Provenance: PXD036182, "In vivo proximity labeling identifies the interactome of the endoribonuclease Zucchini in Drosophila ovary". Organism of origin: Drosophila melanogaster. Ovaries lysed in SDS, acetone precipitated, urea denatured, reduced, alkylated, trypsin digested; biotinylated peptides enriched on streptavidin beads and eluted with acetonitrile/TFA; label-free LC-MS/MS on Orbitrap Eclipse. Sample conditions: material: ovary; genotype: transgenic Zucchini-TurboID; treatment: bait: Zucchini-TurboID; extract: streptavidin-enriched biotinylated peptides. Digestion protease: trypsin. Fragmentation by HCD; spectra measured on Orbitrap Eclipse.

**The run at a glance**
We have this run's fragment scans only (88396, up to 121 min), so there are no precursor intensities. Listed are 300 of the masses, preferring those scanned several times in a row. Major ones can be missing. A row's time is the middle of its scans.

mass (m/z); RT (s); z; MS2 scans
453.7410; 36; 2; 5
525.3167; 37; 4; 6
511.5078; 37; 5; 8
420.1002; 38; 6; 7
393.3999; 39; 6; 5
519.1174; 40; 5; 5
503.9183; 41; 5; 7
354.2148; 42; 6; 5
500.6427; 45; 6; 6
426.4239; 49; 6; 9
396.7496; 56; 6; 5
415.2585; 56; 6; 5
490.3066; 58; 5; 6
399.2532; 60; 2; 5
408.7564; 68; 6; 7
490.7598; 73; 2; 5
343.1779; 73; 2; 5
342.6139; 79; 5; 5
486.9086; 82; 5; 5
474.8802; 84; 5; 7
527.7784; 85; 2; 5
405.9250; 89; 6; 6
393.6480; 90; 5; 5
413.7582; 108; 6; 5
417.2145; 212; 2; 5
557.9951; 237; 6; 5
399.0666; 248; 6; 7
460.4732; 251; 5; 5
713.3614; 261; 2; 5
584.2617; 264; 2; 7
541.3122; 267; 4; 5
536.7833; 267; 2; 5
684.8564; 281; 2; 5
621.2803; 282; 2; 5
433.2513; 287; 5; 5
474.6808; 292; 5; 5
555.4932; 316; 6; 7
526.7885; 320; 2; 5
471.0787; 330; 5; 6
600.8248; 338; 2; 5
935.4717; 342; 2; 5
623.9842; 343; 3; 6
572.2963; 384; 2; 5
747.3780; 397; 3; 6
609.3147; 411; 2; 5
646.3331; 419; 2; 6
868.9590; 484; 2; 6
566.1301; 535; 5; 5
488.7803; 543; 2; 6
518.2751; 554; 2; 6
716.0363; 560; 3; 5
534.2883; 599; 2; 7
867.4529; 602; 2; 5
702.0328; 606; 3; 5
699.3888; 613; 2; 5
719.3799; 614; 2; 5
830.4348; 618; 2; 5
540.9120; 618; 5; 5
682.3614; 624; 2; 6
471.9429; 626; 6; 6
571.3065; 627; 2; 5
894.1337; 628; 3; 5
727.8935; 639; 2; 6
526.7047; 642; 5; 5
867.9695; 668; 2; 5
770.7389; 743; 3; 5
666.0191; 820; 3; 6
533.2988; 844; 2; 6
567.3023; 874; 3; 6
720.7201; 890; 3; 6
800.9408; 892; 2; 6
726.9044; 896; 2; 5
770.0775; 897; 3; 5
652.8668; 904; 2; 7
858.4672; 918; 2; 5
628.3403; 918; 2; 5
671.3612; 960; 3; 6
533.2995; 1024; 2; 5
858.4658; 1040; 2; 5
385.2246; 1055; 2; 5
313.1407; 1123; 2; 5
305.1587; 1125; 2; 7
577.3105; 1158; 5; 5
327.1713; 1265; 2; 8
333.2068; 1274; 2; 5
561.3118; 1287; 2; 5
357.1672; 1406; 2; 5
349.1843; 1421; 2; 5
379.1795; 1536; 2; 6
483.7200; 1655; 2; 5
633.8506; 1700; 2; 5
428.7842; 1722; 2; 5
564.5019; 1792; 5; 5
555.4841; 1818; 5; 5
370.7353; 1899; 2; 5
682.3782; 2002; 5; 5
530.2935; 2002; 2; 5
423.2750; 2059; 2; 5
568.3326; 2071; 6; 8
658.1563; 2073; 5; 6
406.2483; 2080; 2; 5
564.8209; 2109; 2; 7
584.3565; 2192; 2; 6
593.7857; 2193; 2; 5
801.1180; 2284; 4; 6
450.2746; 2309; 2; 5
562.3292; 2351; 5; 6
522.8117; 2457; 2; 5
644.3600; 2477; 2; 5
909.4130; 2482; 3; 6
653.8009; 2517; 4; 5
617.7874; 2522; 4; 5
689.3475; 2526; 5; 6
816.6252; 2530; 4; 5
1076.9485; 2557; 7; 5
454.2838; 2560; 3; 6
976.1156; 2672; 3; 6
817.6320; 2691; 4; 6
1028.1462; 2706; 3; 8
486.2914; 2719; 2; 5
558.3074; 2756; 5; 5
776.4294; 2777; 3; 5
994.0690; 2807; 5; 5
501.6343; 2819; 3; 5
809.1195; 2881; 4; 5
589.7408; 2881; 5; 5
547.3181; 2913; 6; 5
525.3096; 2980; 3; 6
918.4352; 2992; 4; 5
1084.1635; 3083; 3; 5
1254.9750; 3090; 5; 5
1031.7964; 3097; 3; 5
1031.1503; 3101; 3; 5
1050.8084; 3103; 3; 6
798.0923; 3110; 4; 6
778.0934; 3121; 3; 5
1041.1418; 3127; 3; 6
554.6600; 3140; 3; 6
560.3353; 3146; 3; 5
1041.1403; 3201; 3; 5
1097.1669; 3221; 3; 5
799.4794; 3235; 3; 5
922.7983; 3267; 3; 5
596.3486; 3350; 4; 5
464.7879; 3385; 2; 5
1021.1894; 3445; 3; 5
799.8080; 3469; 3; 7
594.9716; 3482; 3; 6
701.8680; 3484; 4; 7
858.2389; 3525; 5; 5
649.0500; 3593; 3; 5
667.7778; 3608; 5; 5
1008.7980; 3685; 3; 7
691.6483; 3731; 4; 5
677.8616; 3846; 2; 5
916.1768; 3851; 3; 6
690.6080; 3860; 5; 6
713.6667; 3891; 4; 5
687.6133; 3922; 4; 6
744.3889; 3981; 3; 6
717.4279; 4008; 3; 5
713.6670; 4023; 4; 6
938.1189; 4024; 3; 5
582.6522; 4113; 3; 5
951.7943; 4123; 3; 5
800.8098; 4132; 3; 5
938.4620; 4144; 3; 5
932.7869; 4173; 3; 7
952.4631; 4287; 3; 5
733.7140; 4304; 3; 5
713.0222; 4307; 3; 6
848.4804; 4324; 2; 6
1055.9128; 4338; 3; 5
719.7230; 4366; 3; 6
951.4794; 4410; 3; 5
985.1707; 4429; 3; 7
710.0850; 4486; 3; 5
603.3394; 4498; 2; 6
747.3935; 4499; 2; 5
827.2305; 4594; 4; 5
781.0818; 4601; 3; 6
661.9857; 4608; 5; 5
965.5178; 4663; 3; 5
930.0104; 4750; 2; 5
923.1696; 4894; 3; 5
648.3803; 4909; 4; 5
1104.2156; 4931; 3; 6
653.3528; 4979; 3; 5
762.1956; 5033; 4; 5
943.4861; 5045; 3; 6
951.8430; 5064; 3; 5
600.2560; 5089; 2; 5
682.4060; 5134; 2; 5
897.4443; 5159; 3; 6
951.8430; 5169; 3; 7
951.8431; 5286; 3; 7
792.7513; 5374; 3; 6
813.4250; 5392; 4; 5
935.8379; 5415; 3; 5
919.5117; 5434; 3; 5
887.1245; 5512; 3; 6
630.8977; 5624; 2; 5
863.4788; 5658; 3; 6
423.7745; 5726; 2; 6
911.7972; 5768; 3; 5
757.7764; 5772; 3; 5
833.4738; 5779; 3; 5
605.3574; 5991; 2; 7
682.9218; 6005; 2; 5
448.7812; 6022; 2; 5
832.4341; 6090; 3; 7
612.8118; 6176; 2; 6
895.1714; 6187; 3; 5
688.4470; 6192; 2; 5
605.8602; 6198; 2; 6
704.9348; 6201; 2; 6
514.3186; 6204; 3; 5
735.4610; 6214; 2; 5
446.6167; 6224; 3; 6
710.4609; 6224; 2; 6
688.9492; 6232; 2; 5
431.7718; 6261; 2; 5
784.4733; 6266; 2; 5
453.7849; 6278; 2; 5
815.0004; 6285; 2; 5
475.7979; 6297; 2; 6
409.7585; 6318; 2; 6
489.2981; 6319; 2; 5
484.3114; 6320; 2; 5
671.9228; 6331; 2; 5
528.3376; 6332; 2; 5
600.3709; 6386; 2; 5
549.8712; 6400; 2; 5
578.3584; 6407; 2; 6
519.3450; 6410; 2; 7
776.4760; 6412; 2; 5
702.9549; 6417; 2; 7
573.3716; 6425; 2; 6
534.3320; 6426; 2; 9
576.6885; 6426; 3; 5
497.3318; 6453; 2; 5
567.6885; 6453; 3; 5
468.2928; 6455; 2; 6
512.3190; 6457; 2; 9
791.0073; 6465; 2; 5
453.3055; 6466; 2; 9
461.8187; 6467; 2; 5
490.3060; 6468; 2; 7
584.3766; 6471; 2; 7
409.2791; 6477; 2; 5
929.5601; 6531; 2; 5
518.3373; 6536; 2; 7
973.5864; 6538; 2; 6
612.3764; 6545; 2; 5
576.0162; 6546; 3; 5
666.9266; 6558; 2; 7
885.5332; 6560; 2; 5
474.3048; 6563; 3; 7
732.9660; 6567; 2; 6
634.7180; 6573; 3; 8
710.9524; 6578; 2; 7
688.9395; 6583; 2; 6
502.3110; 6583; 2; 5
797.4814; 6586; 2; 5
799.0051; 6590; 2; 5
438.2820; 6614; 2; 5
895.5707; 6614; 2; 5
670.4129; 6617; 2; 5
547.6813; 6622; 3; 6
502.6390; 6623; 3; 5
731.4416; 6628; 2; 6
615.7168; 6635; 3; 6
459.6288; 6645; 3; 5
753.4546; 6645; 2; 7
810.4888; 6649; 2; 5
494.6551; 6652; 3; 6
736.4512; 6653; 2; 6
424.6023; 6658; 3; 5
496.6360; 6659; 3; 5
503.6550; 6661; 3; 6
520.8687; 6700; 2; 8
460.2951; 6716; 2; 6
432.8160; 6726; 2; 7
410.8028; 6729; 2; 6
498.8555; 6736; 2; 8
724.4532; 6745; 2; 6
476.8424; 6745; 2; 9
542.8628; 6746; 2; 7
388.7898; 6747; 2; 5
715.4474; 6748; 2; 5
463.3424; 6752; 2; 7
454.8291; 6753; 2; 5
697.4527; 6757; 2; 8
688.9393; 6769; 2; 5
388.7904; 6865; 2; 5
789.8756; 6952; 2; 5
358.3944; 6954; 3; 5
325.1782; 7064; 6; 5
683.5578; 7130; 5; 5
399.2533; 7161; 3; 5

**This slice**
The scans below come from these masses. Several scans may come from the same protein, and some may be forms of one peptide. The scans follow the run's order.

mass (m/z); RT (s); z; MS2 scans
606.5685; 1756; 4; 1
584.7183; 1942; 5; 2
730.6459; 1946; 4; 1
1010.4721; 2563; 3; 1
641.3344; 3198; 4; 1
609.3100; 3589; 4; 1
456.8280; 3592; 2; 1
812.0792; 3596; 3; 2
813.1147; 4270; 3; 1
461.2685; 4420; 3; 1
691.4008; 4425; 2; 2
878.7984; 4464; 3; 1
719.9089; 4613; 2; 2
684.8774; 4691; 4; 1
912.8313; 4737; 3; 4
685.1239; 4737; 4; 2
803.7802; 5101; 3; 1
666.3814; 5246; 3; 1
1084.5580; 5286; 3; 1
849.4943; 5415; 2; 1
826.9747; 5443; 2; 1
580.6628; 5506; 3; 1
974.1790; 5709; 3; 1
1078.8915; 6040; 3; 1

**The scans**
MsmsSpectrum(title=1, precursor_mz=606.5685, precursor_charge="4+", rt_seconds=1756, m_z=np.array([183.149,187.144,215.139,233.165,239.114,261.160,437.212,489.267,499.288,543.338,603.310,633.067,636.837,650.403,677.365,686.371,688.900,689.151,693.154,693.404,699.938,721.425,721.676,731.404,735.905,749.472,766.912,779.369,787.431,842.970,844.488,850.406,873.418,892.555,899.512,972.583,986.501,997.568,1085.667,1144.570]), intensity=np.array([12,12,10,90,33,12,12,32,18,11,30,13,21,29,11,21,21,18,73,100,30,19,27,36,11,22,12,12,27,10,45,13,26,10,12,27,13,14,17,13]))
Likeliest peptide: THTTAVSARMLYKLANQEGGFK, low
Annotation:
239.114,b2
787.431,b14++
850.406,y8
779.369,y7

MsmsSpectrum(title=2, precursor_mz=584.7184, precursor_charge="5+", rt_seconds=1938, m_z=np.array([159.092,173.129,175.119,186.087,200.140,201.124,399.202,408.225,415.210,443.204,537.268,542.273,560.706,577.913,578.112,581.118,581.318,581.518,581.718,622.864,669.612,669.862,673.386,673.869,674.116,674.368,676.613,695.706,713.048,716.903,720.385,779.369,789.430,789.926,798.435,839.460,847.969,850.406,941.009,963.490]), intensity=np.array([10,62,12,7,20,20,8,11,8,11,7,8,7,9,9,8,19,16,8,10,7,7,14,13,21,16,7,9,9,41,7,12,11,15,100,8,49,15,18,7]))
Likeliest peptide: NLLRTHTTAVSARMLYKLANQEGGFK, low
Annotation:
200.140,a2
581.318,prec-NH3^5
581.518,prec-NH3^5 13C
850.406,y8
779.369,y7
408.225,y4
581.718,prec-NH3^5 13C2
581.118,prec-H2O^5
537.268,y5
963.490,y9

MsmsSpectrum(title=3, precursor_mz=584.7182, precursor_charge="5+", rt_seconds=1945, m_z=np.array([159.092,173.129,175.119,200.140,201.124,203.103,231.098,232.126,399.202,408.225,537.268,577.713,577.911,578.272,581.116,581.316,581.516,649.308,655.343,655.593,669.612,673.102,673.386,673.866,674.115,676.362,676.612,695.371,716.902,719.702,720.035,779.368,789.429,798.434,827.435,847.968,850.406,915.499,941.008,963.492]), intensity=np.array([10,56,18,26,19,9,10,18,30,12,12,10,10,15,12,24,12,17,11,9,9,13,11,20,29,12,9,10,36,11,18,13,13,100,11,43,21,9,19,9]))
Likeliest peptide: NLLRTHTTAVSARMLYKLANQEGGFK, low
Annotation:
200.140,a2
581.316,prec-NH3^5
850.406,y8
779.368,y7
581.516,prec-NH3^5 13C
408.225,y4
537.268,y5
581.116,prec-H2O^5
695.371,y19+++
963.492,y9

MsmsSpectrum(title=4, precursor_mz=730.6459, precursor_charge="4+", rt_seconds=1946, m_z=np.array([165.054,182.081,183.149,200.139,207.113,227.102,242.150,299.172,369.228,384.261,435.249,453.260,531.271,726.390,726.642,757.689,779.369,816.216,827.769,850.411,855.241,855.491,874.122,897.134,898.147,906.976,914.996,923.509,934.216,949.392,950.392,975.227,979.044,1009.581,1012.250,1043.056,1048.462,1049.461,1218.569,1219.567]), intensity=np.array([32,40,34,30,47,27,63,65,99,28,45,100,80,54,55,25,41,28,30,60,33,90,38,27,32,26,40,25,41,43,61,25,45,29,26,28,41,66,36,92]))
Likeliest peptide: NLLRTHTTAVSARMLYKLANQEGGFK, low
Annotation:
850.411,y8
726.642,prec-NH3++++ 13C
726.390,prec-NH3++++
979.044,b17++
779.369,y7
914.996,b16++
898.147,y24+++
200.139,a2
906.976,y16++

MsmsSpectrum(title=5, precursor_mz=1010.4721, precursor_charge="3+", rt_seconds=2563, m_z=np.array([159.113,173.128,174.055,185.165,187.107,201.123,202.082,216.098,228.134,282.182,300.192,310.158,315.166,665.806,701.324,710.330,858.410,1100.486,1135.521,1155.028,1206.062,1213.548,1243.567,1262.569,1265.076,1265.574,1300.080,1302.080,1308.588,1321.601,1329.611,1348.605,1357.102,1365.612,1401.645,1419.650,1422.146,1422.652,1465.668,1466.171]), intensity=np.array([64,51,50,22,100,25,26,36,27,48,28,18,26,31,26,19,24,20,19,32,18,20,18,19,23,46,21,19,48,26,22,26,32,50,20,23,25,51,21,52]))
Likeliest peptide: LTTTWQSYC(+57.02)EVGDDLDPGSPVKRTM(+15.99)R isolated at M+1, low; or LTTTWQ(+0.98)SYC(+57.02)EVGDDLDPGSPVKRTM(+15.99)R, very low; or LTTTWQSYC(+57.02)EVGDDLDP(+15.99)GSPVKRTMR isolated at M+1, very low
Annotation, assuming the first:
1357.102,y23++
1348.605,y23-NH3++
1213.548,y21++

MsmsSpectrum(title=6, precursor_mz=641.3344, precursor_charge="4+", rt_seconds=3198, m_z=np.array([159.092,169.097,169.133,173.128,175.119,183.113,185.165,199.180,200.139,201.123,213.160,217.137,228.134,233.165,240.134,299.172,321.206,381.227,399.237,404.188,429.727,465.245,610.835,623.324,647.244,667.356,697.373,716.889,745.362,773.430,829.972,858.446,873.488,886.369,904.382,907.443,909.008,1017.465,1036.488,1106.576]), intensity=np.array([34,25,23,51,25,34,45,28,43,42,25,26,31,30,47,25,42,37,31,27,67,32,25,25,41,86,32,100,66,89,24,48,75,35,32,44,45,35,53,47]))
Likeliest peptide: DKDQC(+57.02)VASILVNIAKWNSMNKK, high
Annotation:
716.889,y12++
773.430,y13++
667.356,y11++
873.488,y15++
173.128,int(SI-CO)
1106.576,y9
909.008,y16++
185.165,int(LV-CO)
907.443,y7
200.139,int(AK)
201.123,int(SI)
647.244,b5
1017.465,b9
886.369,b8-H2O
183.113,int(SI-H2O)
159.092,imm. W
904.382,b8
228.134,int(NI)
213.160,int(LV)
299.172,int(NIA)
829.972,y14++

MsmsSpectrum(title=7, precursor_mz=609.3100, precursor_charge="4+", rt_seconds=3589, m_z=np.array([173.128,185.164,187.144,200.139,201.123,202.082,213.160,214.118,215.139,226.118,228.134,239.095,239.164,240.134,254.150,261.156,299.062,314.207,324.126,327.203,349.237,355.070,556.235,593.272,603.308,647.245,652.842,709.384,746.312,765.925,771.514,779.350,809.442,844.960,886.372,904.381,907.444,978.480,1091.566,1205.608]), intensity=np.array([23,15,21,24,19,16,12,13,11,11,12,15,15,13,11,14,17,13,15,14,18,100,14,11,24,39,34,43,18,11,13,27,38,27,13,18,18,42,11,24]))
Against scan 6, the neutral mass is about 128.10 Da lighter. Shared peaks include that scan's b5 and b8. Shifted by that mass, divided by the ion's charge: scan 6's y7 to 779.350 (y6 here), y9 to 978.480 (y8 here), y11++ to 603.308 (y10++ here), y12++ to 652.842 (y11++ here), y13++ to 709.384 (y12++ here).
Likeliest peptide: DKDQC(+57.02)VASILVNIAKWNSMNK, very high
Annotation:
709.384,y12++
978.480,y8
647.245,b5
809.442,y14++
652.842,y11++
844.960,y15++
779.350,y6
1205.608,y10
603.308,y10++
200.139,int(AK)
173.128,int(SI-CO)
201.123,int(SI)
907.444,y7
746.312,b6
904.381,b8
202.082,int(NS)
185.164,int(LV-CO)
324.126,b5++
261.156,y2
327.203,int(LVN)
886.372,b8-H2O
314.207,int(SIL)
214.118,int(VN)
213.160,int(LV)
228.134,int(NI)
593.272,y5
765.925,y13++
1091.566,y9
226.118,b2-H2O

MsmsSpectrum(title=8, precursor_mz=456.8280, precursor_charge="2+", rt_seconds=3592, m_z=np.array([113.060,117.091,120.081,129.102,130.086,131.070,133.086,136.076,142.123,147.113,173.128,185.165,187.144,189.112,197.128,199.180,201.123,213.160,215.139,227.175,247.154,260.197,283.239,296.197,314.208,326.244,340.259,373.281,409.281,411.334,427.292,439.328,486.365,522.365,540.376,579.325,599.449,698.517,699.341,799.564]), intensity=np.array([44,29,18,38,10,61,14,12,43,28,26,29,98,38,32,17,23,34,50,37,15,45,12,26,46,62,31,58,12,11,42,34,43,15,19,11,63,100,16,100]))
Likeliest peptide: ITVLILLK, very high
Annotation:
799.564,y7
698.517,y6
187.144,a2
599.449,y5
326.244,int(VLI)
373.281,y3
215.139,b2
314.208,b3
260.197,y2
486.365,y4
427.292,b4
129.102,y1-H2O
227.175,int(LI)
439.328,int(VLIL)
213.160,int(VL)
197.128,b2-H2O
340.259,int(LIL)
185.165,int(VL-CO)
147.113,y1
173.128,int(TV-CO)
296.197,b3-H2O
201.123,int(TV)
540.376,b5
199.180,int(LI-CO)
522.365,b5-H2O
409.281,b4-H2O
130.086,y1-NH3

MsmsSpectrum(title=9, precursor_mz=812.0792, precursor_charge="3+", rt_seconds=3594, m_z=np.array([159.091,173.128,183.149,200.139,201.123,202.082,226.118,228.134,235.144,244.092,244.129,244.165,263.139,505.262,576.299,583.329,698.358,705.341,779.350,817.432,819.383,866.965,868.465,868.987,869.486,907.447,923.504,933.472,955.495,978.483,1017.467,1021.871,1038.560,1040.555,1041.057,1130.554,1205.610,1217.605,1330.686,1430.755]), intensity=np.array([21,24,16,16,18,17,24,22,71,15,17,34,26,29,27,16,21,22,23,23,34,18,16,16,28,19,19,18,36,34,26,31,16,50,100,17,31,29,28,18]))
The same neutral mass as scan 7, at another charge and at about the same time. Recurring here: that scan's y6, y7, y8 and y10.
Likeliest peptide: DKDQC(+57.02)VASILVNIAKWNSMNK, high
Annotation:
978.483,y8
1205.610,y10
1017.467,b9
226.118,b2-H2O
779.350,y6
159.091,imm. W
907.447,y7
244.129,b2
1130.554,b10

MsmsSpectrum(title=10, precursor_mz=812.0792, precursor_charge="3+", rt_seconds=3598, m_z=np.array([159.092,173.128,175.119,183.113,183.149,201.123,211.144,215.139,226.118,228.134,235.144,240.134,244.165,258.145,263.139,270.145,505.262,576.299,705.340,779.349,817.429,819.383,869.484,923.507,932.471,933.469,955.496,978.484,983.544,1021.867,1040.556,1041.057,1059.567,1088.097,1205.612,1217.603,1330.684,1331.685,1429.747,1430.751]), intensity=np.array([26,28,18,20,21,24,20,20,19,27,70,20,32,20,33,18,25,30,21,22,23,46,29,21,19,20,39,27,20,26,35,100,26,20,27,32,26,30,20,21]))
The same precursor as scan 9 and at about the same time. Shared peaks include that scan's y6, y8 and y10.
Likeliest peptide: DKDQC(+57.02)VASILVNIAKWNSMNK, low
Annotation:
978.484,y8
1205.612,y10
159.092,imm. W
779.349,y6
226.118,b2-H2O

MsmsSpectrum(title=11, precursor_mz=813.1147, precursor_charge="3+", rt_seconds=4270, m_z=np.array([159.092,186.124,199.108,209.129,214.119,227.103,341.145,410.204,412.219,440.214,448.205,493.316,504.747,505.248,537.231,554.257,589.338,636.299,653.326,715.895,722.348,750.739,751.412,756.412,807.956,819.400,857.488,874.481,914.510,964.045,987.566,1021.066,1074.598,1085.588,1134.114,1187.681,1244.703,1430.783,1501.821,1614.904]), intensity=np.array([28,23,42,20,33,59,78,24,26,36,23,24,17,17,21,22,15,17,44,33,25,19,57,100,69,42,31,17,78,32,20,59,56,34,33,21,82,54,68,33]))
Likeliest peptide: GLPENVNVIAWGLSLERPTMIK, very high
Annotation:
756.412,y20+++
1244.703,y11
341.145,int(PEN)
914.510,y16++
807.956,y14++
1501.821,y13
227.103,int(PE)
1021.066,y18++
751.412,y13++
1074.598,y9
1430.783,y12
653.326,int(PENVNV)
199.108,int(PT)
440.214,int(PENV)
1085.588,y19++
1134.114,y20++
1614.904,y14
715.895,y12++
214.119,int(NV)
964.045,y17++
857.488,y15++
159.092,imm. W
186.124,int(NV-CO)
554.257,int(PENVN)
1187.681,y10
987.566,y8
874.481,y7
589.338,y5

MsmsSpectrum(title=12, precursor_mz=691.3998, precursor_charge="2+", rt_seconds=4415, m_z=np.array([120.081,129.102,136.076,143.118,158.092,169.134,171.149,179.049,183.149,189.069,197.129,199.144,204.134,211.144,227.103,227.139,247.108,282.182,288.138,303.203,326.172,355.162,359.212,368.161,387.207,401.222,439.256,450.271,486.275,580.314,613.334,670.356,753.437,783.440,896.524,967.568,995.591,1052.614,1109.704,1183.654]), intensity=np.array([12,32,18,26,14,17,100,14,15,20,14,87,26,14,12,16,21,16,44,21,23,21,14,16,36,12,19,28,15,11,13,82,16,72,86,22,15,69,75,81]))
Likeliest peptide: VVMGVILGYFVGK, very high
Annotation:
171.149,a2
199.144,b2
896.524,y8
670.356,y6
1183.654,y11
783.440,y7
1052.614,y10
288.138,int(VMG)
387.207,b4
129.102,y1-H2O
450.271,y4
204.134,y2
303.203,y3
189.069,int(MG)
136.076,imm. Y
368.161,int(GYF)
486.275,b5
995.591,y9
359.212,a4
613.334,y5
401.222,int(MGVI)
120.081,imm. F

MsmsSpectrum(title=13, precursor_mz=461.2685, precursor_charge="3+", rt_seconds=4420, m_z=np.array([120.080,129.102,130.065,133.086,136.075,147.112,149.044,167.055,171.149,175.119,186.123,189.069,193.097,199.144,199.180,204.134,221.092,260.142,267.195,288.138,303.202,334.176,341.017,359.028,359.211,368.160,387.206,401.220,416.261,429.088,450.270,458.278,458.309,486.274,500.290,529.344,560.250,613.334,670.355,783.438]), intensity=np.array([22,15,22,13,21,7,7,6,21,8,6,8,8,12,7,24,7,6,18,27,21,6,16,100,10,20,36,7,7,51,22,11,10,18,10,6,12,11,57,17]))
The same neutral mass as scan 12, in a different charge state and at about the same time. Recurring here: scan 12's b4, b5, y2, y3, y4, y5, y6 and y7.
Likeliest peptide: VVMGVILGYFVGK, very high
Annotation:
670.355,y6
387.206,b4
288.138,int(VMG)
204.134,y2
120.080,imm. F
450.270,y4
136.075,imm. Y
171.149,a2
303.202,y3
368.160,int(GYF)
486.274,b5
783.438,y7
129.102,y1-H2O
199.144,b2
458.278,a5
613.334,y5
359.211,a4
189.069,int(MG)
193.097,int(GY-CO)
221.092,int(GY)
147.112,y1
401.220,int(MGVI)
186.123,y2-H2O
334.176,int(LGY)

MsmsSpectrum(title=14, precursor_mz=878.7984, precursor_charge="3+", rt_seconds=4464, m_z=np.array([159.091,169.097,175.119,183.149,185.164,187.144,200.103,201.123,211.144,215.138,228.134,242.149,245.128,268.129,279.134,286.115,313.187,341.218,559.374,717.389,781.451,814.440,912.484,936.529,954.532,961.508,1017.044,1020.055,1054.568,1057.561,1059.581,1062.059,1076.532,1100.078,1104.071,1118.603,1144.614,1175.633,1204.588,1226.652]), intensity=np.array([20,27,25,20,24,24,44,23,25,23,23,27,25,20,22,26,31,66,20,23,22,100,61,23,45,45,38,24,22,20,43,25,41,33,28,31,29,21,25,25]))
Likeliest peptide: NGNILDALPSQATLHVVMLGLDSAGK, low
Annotation:
341.218,int(NIL)
912.484,y18++
1118.603,y22++
286.115,b3
1226.652,y12
1062.059,y21++

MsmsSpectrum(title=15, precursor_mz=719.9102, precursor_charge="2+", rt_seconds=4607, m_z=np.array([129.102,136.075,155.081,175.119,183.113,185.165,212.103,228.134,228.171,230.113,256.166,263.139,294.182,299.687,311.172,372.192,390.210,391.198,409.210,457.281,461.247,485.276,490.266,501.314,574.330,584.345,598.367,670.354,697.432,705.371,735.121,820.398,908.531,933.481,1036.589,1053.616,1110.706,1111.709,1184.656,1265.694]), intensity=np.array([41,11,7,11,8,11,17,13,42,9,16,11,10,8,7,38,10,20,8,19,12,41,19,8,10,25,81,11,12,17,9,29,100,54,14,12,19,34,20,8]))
Likeliest peptide: (+57.02)-VVMGVILGYFVGK, very low
Annotation:
228.171,a2
129.102,a1
256.166,b2
136.075,imm. Y
670.354,y6
1265.694,y12-NH3

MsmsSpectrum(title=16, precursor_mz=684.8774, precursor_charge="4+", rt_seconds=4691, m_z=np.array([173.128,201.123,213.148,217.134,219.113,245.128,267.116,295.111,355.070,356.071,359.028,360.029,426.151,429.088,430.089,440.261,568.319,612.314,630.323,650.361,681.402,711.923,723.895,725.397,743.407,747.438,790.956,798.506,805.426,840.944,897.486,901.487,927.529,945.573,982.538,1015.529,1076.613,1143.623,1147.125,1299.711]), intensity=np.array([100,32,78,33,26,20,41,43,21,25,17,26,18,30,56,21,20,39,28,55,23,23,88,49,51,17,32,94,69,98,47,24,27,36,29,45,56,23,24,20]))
Likeliest peptide: SLPFGTGLGLLAYFGVKNGYLQGHVK, very high
Annotation:
173.128,a2
840.944,y15++
723.895,y13++
805.426,y14++
650.361,y12++
897.486,y16++
1015.529,y9
217.134,int(PF-CO)
201.123,b2
982.538,y18++
901.487,y8
681.402,y6
1143.623,y10
440.261,y4
568.319,y5
1299.711,y12
245.128,int(PF)

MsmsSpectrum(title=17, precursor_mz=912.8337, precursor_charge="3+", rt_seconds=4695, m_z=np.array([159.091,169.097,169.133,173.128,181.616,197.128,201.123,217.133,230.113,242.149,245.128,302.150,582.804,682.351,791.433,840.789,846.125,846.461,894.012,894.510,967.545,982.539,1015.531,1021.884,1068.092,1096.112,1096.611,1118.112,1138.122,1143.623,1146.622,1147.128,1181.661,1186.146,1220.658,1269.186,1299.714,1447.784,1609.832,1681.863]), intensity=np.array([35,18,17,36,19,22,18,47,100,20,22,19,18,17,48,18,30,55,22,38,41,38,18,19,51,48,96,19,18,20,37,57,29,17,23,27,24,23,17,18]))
The same neutral mass as scan 16, at another charge and at about the same time. Shared peaks include that scan's b2, y9, y10, y12 and y18++.
Likeliest peptide: SLPFGTGLGLLAYFGVKNGYLQGHVK, high
Annotation:
1147.128,y22++ 13C
846.461,y24+++ 13C
982.539,y18++
1146.622,y22++
173.128,a2
846.125,y24+++
1299.714,y12
1143.623,y10
1118.112,y21++
1015.531,y9
201.123,b2
1138.122,y22-NH3++
1609.832,y14

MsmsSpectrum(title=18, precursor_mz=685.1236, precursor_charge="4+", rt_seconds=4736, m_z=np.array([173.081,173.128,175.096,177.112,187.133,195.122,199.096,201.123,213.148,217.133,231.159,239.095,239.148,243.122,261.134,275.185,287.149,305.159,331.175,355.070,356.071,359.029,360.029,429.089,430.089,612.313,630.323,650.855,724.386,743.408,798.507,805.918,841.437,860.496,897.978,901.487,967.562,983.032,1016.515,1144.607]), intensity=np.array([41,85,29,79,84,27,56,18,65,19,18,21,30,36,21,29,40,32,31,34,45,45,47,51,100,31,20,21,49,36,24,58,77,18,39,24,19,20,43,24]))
Relative to scan 16, the neutral mass is about 0.98 Da heavier. Recurring here: that scan's b2 and y8. Moved by the same mass, divided by the ion's charge: scan 16's y9 to 1016.515, y10 to 1144.607, y12++ to 650.855, y13++ to 724.386, y14++ to 805.918.
Likeliest peptide: SLPFGTGLGLLAYFGVKN(+0.98)GYLQGHVK, high
Annotation:
173.128,a2
841.437,y15++
805.918,y14++
724.386,y13++
1016.515,y9
897.978,y16++
1144.607,y10
901.487,y8
650.855,y12++
983.032,y18++
201.123,b2

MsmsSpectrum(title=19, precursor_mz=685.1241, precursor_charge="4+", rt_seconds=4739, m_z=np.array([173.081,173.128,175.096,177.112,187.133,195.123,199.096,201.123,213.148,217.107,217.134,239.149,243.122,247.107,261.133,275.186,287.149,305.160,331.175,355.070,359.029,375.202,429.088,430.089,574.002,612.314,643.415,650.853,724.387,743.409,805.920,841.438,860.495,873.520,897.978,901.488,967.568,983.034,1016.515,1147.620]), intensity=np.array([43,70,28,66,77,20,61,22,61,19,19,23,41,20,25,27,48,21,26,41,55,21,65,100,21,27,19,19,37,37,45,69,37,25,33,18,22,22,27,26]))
The same precursor as scan 18 and at about the same time. Shared peaks include scan 18's y8, y9, y12++, y13++, y14++, y15++, y16++ and y18++.
Likeliest peptide: SLPFGTGLGLLAYFGVKN(+0.98)GYLQGHVK, high
Annotation:
173.128,a2
841.438,y15++
805.920,y14++
724.387,y13++
897.978,y16++
1016.515,y9
983.034,y18++
201.123,b2
650.853,y12++
901.488,y8

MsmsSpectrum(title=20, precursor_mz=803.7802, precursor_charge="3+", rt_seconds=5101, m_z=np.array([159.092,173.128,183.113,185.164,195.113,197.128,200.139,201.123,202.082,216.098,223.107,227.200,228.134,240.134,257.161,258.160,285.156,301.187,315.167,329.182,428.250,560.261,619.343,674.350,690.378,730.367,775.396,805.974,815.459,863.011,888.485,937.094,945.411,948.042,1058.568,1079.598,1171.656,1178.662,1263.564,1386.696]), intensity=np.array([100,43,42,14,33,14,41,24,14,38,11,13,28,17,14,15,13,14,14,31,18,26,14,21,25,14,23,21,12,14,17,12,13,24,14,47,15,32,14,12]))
Likeliest peptide: ADTNLGNILVNLILSKGIPC(+57.02)QR, high
Annotation:
560.261,y4
948.042,y17++
805.974,y14++
1171.656,y10
1058.568,y9
730.367,y6

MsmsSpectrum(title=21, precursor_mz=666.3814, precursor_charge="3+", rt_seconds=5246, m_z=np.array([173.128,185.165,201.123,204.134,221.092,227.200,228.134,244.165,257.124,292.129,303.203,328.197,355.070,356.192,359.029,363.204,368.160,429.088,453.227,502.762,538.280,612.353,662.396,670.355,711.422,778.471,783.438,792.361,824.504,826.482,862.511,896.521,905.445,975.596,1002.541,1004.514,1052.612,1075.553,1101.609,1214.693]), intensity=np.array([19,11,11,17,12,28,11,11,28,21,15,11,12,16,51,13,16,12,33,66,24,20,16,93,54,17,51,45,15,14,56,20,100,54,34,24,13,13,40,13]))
Relative to scan 12, this peptide measures about 615.34 Da heavier. Recurring here: that scan's y2, y3, y6, y7, y8 and y10. Shifted by that mass: scan 12's b4 to 1002.541 (b10 here), b5 to 1101.609 (b11 here).
Likeliest peptide: YGAVPKVVMGVILGYFVGK, very high
Annotation:
670.355,y6
783.438,y7
1101.609,b11
1002.541,b10
292.129,b3
612.353,int(PKVVMG)
896.521,y8
204.134,y2
368.160,int(GYF)
303.203,y3
1214.693,b12
1052.612,y10
221.092,b2
228.134,int(GAV)
Probably co-isolated: AANVISLLLNFR/2 at m/z 665.90, with b3 257.124, b4 356.192, y5 662.396, y7 862.511, y8 975.596

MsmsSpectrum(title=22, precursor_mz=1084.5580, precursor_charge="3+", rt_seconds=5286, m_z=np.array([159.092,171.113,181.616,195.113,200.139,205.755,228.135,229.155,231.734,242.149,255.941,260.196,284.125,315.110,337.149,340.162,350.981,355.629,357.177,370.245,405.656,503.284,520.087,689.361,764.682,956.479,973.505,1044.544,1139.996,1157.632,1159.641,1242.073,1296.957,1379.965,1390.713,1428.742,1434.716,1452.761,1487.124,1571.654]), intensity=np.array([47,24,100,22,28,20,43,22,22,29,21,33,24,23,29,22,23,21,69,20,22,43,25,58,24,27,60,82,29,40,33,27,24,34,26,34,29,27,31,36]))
Likeliest peptide: GPEFATTLTKLETDLTVEM(+15.99)LANGLWDQLK isolated at M+1, high
Annotation:
1044.544,y9
357.177,int(DQL)
973.505,y8
689.361,y5
159.092,imm. W
503.284,y4
1157.632,y10
1159.641,b11
260.196,y2
956.479,y8-NH3
284.125,b3
370.245,y3-H2O

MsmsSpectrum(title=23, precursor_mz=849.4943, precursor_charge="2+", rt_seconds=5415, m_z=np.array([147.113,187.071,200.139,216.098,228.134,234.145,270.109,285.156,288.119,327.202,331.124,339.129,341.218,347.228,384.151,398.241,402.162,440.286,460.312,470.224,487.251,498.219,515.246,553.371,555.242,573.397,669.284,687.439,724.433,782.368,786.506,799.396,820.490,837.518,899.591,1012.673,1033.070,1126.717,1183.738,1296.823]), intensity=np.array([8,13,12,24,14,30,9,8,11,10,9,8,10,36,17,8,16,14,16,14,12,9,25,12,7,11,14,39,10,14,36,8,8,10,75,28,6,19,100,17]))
Likeliest peptide: ADTNLGNILVNLILSK, very high
Annotation:
1183.738,y11
899.591,y8
687.439,y6
347.228,y3
786.506,y7
234.145,y2
1012.673,y9
515.246,b5
216.098,int(TN)
1126.717,y10
384.151,b4-H2O
1296.823,y12
460.312,y4
402.162,b4
228.134,int(NL)
440.286,int(NILV)
782.368,b8-NH3
669.284,b7-NH3
187.071,b2
487.251,a5
200.139,int(NL-CO)
573.397,y5
288.119,b3
341.218,int(NIL)
327.202,int(LVN)
331.124,int(DTN)
498.219,b5-NH3
270.109,b3-H2O
799.396,b8
147.113,y1
398.241,int(LGNI)
285.156,int(NLG)
555.242,b6-NH3

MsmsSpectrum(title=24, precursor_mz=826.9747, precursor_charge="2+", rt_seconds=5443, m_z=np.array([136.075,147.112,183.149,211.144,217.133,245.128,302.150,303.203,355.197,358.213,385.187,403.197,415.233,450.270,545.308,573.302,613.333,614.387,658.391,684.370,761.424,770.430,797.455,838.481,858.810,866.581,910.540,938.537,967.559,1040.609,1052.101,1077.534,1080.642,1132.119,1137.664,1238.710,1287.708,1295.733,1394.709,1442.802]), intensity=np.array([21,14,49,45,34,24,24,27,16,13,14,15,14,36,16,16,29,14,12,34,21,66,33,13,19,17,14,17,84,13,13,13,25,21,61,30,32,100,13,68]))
Likeliest peptide: LPFGTGLGLLAYFGVK, very high
Annotation:
1295.733,y13
967.559,y9
1442.802,y14
770.430,y15++
1137.664,y11
183.149,a2
211.144,b2
450.270,y4
217.133,int(PF-CO)
684.370,y6
797.455,y7
1238.710,y12
613.333,y5
303.203,y3
1080.642,y10
245.128,int(PF)
302.150,int(PFG)
136.075,imm. Y
761.424,y15-H2O++
573.302,b6
545.308,a6
403.197,int(PFGT)
147.112,y1
415.233,b4
910.540,y8
358.213,b3
838.481,b9-H2O
1040.609,b11

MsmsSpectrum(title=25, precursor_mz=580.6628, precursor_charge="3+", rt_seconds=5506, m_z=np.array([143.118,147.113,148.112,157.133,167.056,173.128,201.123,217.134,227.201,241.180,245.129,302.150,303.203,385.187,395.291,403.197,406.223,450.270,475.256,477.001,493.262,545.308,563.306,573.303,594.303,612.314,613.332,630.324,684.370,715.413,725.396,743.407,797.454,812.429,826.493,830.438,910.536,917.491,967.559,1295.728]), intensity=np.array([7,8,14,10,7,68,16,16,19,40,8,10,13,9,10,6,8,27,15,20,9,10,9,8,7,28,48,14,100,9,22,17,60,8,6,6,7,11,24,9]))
Relative to scan 24, the neutral mass is about 87.03 Da heavier. Shared peaks include that scan's y3, y4, y5, y6, y7, y8, y9 and y13.
Likeliest peptide: SLPFGTGLGLLAYFGVK, very high
Annotation:
684.370,y6
173.128,a2
797.454,y7
613.332,y5
450.270,y4
967.559,y9
201.123,b2
217.134,int(PF-CO)
303.203,y3
302.150,int(PFG)
1295.728,y13
245.129,int(PF)
812.429,b9-H2O
573.303,int(PFGTGL)
147.113,y1
910.536,y8
830.438,b9
403.197,int(PFGT)

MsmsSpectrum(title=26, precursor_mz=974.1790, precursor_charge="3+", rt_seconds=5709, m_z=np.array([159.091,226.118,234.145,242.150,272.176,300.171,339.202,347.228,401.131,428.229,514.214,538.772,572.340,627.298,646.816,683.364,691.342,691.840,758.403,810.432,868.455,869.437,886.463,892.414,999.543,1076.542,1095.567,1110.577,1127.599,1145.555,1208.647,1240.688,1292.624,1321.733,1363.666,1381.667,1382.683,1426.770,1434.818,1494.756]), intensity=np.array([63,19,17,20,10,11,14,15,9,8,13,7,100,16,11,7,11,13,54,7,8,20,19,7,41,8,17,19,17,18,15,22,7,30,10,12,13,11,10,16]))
Likeliest peptide: FGSGSAGLGSALASFALWLQLQGEPQLSK, high
Annotation:
572.340,y5
159.091,imm. W
758.403,y7
999.543,y9
1240.688,y11
869.437,y8-NH3
242.150,int(LQ)
886.463,y8
1110.577,y10-NH3
226.118,int(PQ)
1145.555,b14-H2O
1127.599,y10
234.145,y2
1494.756,b17
347.228,y3
339.202,int(PQL)
1381.667,b16
1426.770,y12
300.171,int(LW)
272.176,int(LW-CO)
1363.666,b16-H2O
868.455,y8-H2O
428.229,int(WLQ)
1076.542,b13
1292.624,b15-H2O
892.414,b11

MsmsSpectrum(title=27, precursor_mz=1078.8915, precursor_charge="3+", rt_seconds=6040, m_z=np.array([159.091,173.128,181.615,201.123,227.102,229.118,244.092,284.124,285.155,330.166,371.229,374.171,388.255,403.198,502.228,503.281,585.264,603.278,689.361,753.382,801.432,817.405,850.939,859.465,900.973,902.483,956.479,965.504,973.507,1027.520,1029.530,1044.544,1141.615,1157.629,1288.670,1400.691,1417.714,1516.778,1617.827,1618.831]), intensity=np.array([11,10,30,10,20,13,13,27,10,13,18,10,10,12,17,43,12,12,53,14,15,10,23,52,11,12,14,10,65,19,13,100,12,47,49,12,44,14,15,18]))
Likeliest peptide: GPEFATTLTKLETDLTVEMLANGLWDQLK, very high
Annotation:
1044.544,y9
973.507,y8
689.361,y5
859.465,y7
1288.670,b12
1157.629,y10
1417.714,y12
503.281,y4
284.124,b3
850.939,b16-H2O++
227.102,int(PE)
1027.520,y9-NH3
1618.831,b15 13C
371.229,y3-NH3
502.228,b5
1617.827,b15
956.479,y8-NH3
1516.778,y13
330.166,int(TDL)
244.092,int(DQ)
229.118,int(DL)
1029.530,b10-NH3
603.278,b6
1400.691,y12-NH3
585.264,b6-H2O
1141.615,b11-H2O
900.973,b17-NH3++
159.091,imm. W
285.155,int(NGL)
201.123,int(TV)
173.128,int(TV-CO)
388.255,y3
374.171,int(PEF)
817.405,b8

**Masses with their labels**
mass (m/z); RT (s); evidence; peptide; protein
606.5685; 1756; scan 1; THTTAVSARMLYKLANQEGGFK (uncertain); alpha-PheRS, if the peptide is right
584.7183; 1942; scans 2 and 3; NLLRTHTTAVSARMLYKLANQEGGFK (uncertain); alpha-PheRS, if the peptide is right
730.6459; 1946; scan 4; NLLRTHTTAVSARMLYKLANQEGGFK (uncertain); alpha-PheRS, if the peptide is right
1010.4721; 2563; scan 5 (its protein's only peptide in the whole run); LTTTWQSYC(+57.02)EVGDDLDPGSPVKRTM(+15.99)R isolated at M+1 (only a guess); Dlic, if the peptide is right (rests on one peptide)
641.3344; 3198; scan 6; DKDQC(+57.02)VASILVNIAKWNSMNKK; Scox
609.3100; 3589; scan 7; DKDQC(+57.02)VASILVNIAKWNSMNK; Scox
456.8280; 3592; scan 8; ITVLILLK; ida-RA
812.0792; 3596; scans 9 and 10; DKDQC(+57.02)VASILVNIAKWNSMNK; Scox
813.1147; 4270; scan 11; GLPENVNVIAWGLSLERPTMIK; alpha-PheRS
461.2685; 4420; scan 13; VVMGVILGYFVGK; asrij
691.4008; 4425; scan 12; VVMGVILGYFVGK; asrij
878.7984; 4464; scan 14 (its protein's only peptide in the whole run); NGNILDALPSQATLHVVMLGLDSAGK (uncertain); Arl4, if the peptide is right (rests on one peptide)
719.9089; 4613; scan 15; (+57.02)-VVMGVILGYFVGK (only a guess); asrij, if the peptide is right
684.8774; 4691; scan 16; SLPFGTGLGLLAYFGVKNGYLQGHVK; asrij
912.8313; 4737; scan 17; SLPFGTGLGLLAYFGVKNGYLQGHVK; asrij
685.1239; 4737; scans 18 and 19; SLPFGTGLGLLAYFGVKN(+0.98)GYLQGHVK; asrij
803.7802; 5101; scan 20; ADTNLGNILVNLILSKGIPC(+57.02)QR; Nup50
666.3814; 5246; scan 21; YGAVPKVVMGVILGYFVGK; asrij
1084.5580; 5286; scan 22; GPEFATTLTKLETDLTVEM(+15.99)LANGLWDQLK isolated at M+1; alpha-PheRS
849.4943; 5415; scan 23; ADTNLGNILVNLILSK; Nup50
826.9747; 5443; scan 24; LPFGTGLGLLAYFGVK; asrij
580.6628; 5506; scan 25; SLPFGTGLGLLAYFGVK; asrij
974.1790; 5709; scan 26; FGSGSAGLGSALASFALWLQLQGEPQLSK; ida-RA
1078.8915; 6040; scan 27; GPEFATTLTKLETDLTVEMLANGLWDQLK; alpha-PheRS

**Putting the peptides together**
- Scans 6, 7 and 9: 2 peptides of AT19154p (Scox, Q9VMX4). These scans cover residues 226-247 of its 251 residues. Scan 10 may belong here too.
- Scans 8 and 26: 2 peptides of Anaphase-promoting complex subunit 5 (ida-RA, B5RJ81). These scans cover residues 51-58 and 486-514 of its 778 residues.
- Scans 11, 22 and 27: 2 peptides of Phenylalanine--tRNA ligase alpha subunit (alpha-PheRS, Q9W3J5). These scans cover residues 177-205 and 447-468 of its 498 residues. Scans 1, 2, 3 and 4 may belong here too.
- Scans 12, 13, 16, 17, 18, 19, 21, 24 and 25: 5 peptides of OCIA domain-containing protein 1 (asrij, Q9W1X9). These scans cover residues 45-89 of its 257 residues. Scan 15 may belong here too.
- Scans 20 and 23: 2 peptides of Nuclear pore complex protein Nup50 (Nup50, Q7K0D8). These scans cover residues 499-520 of its 564 residues.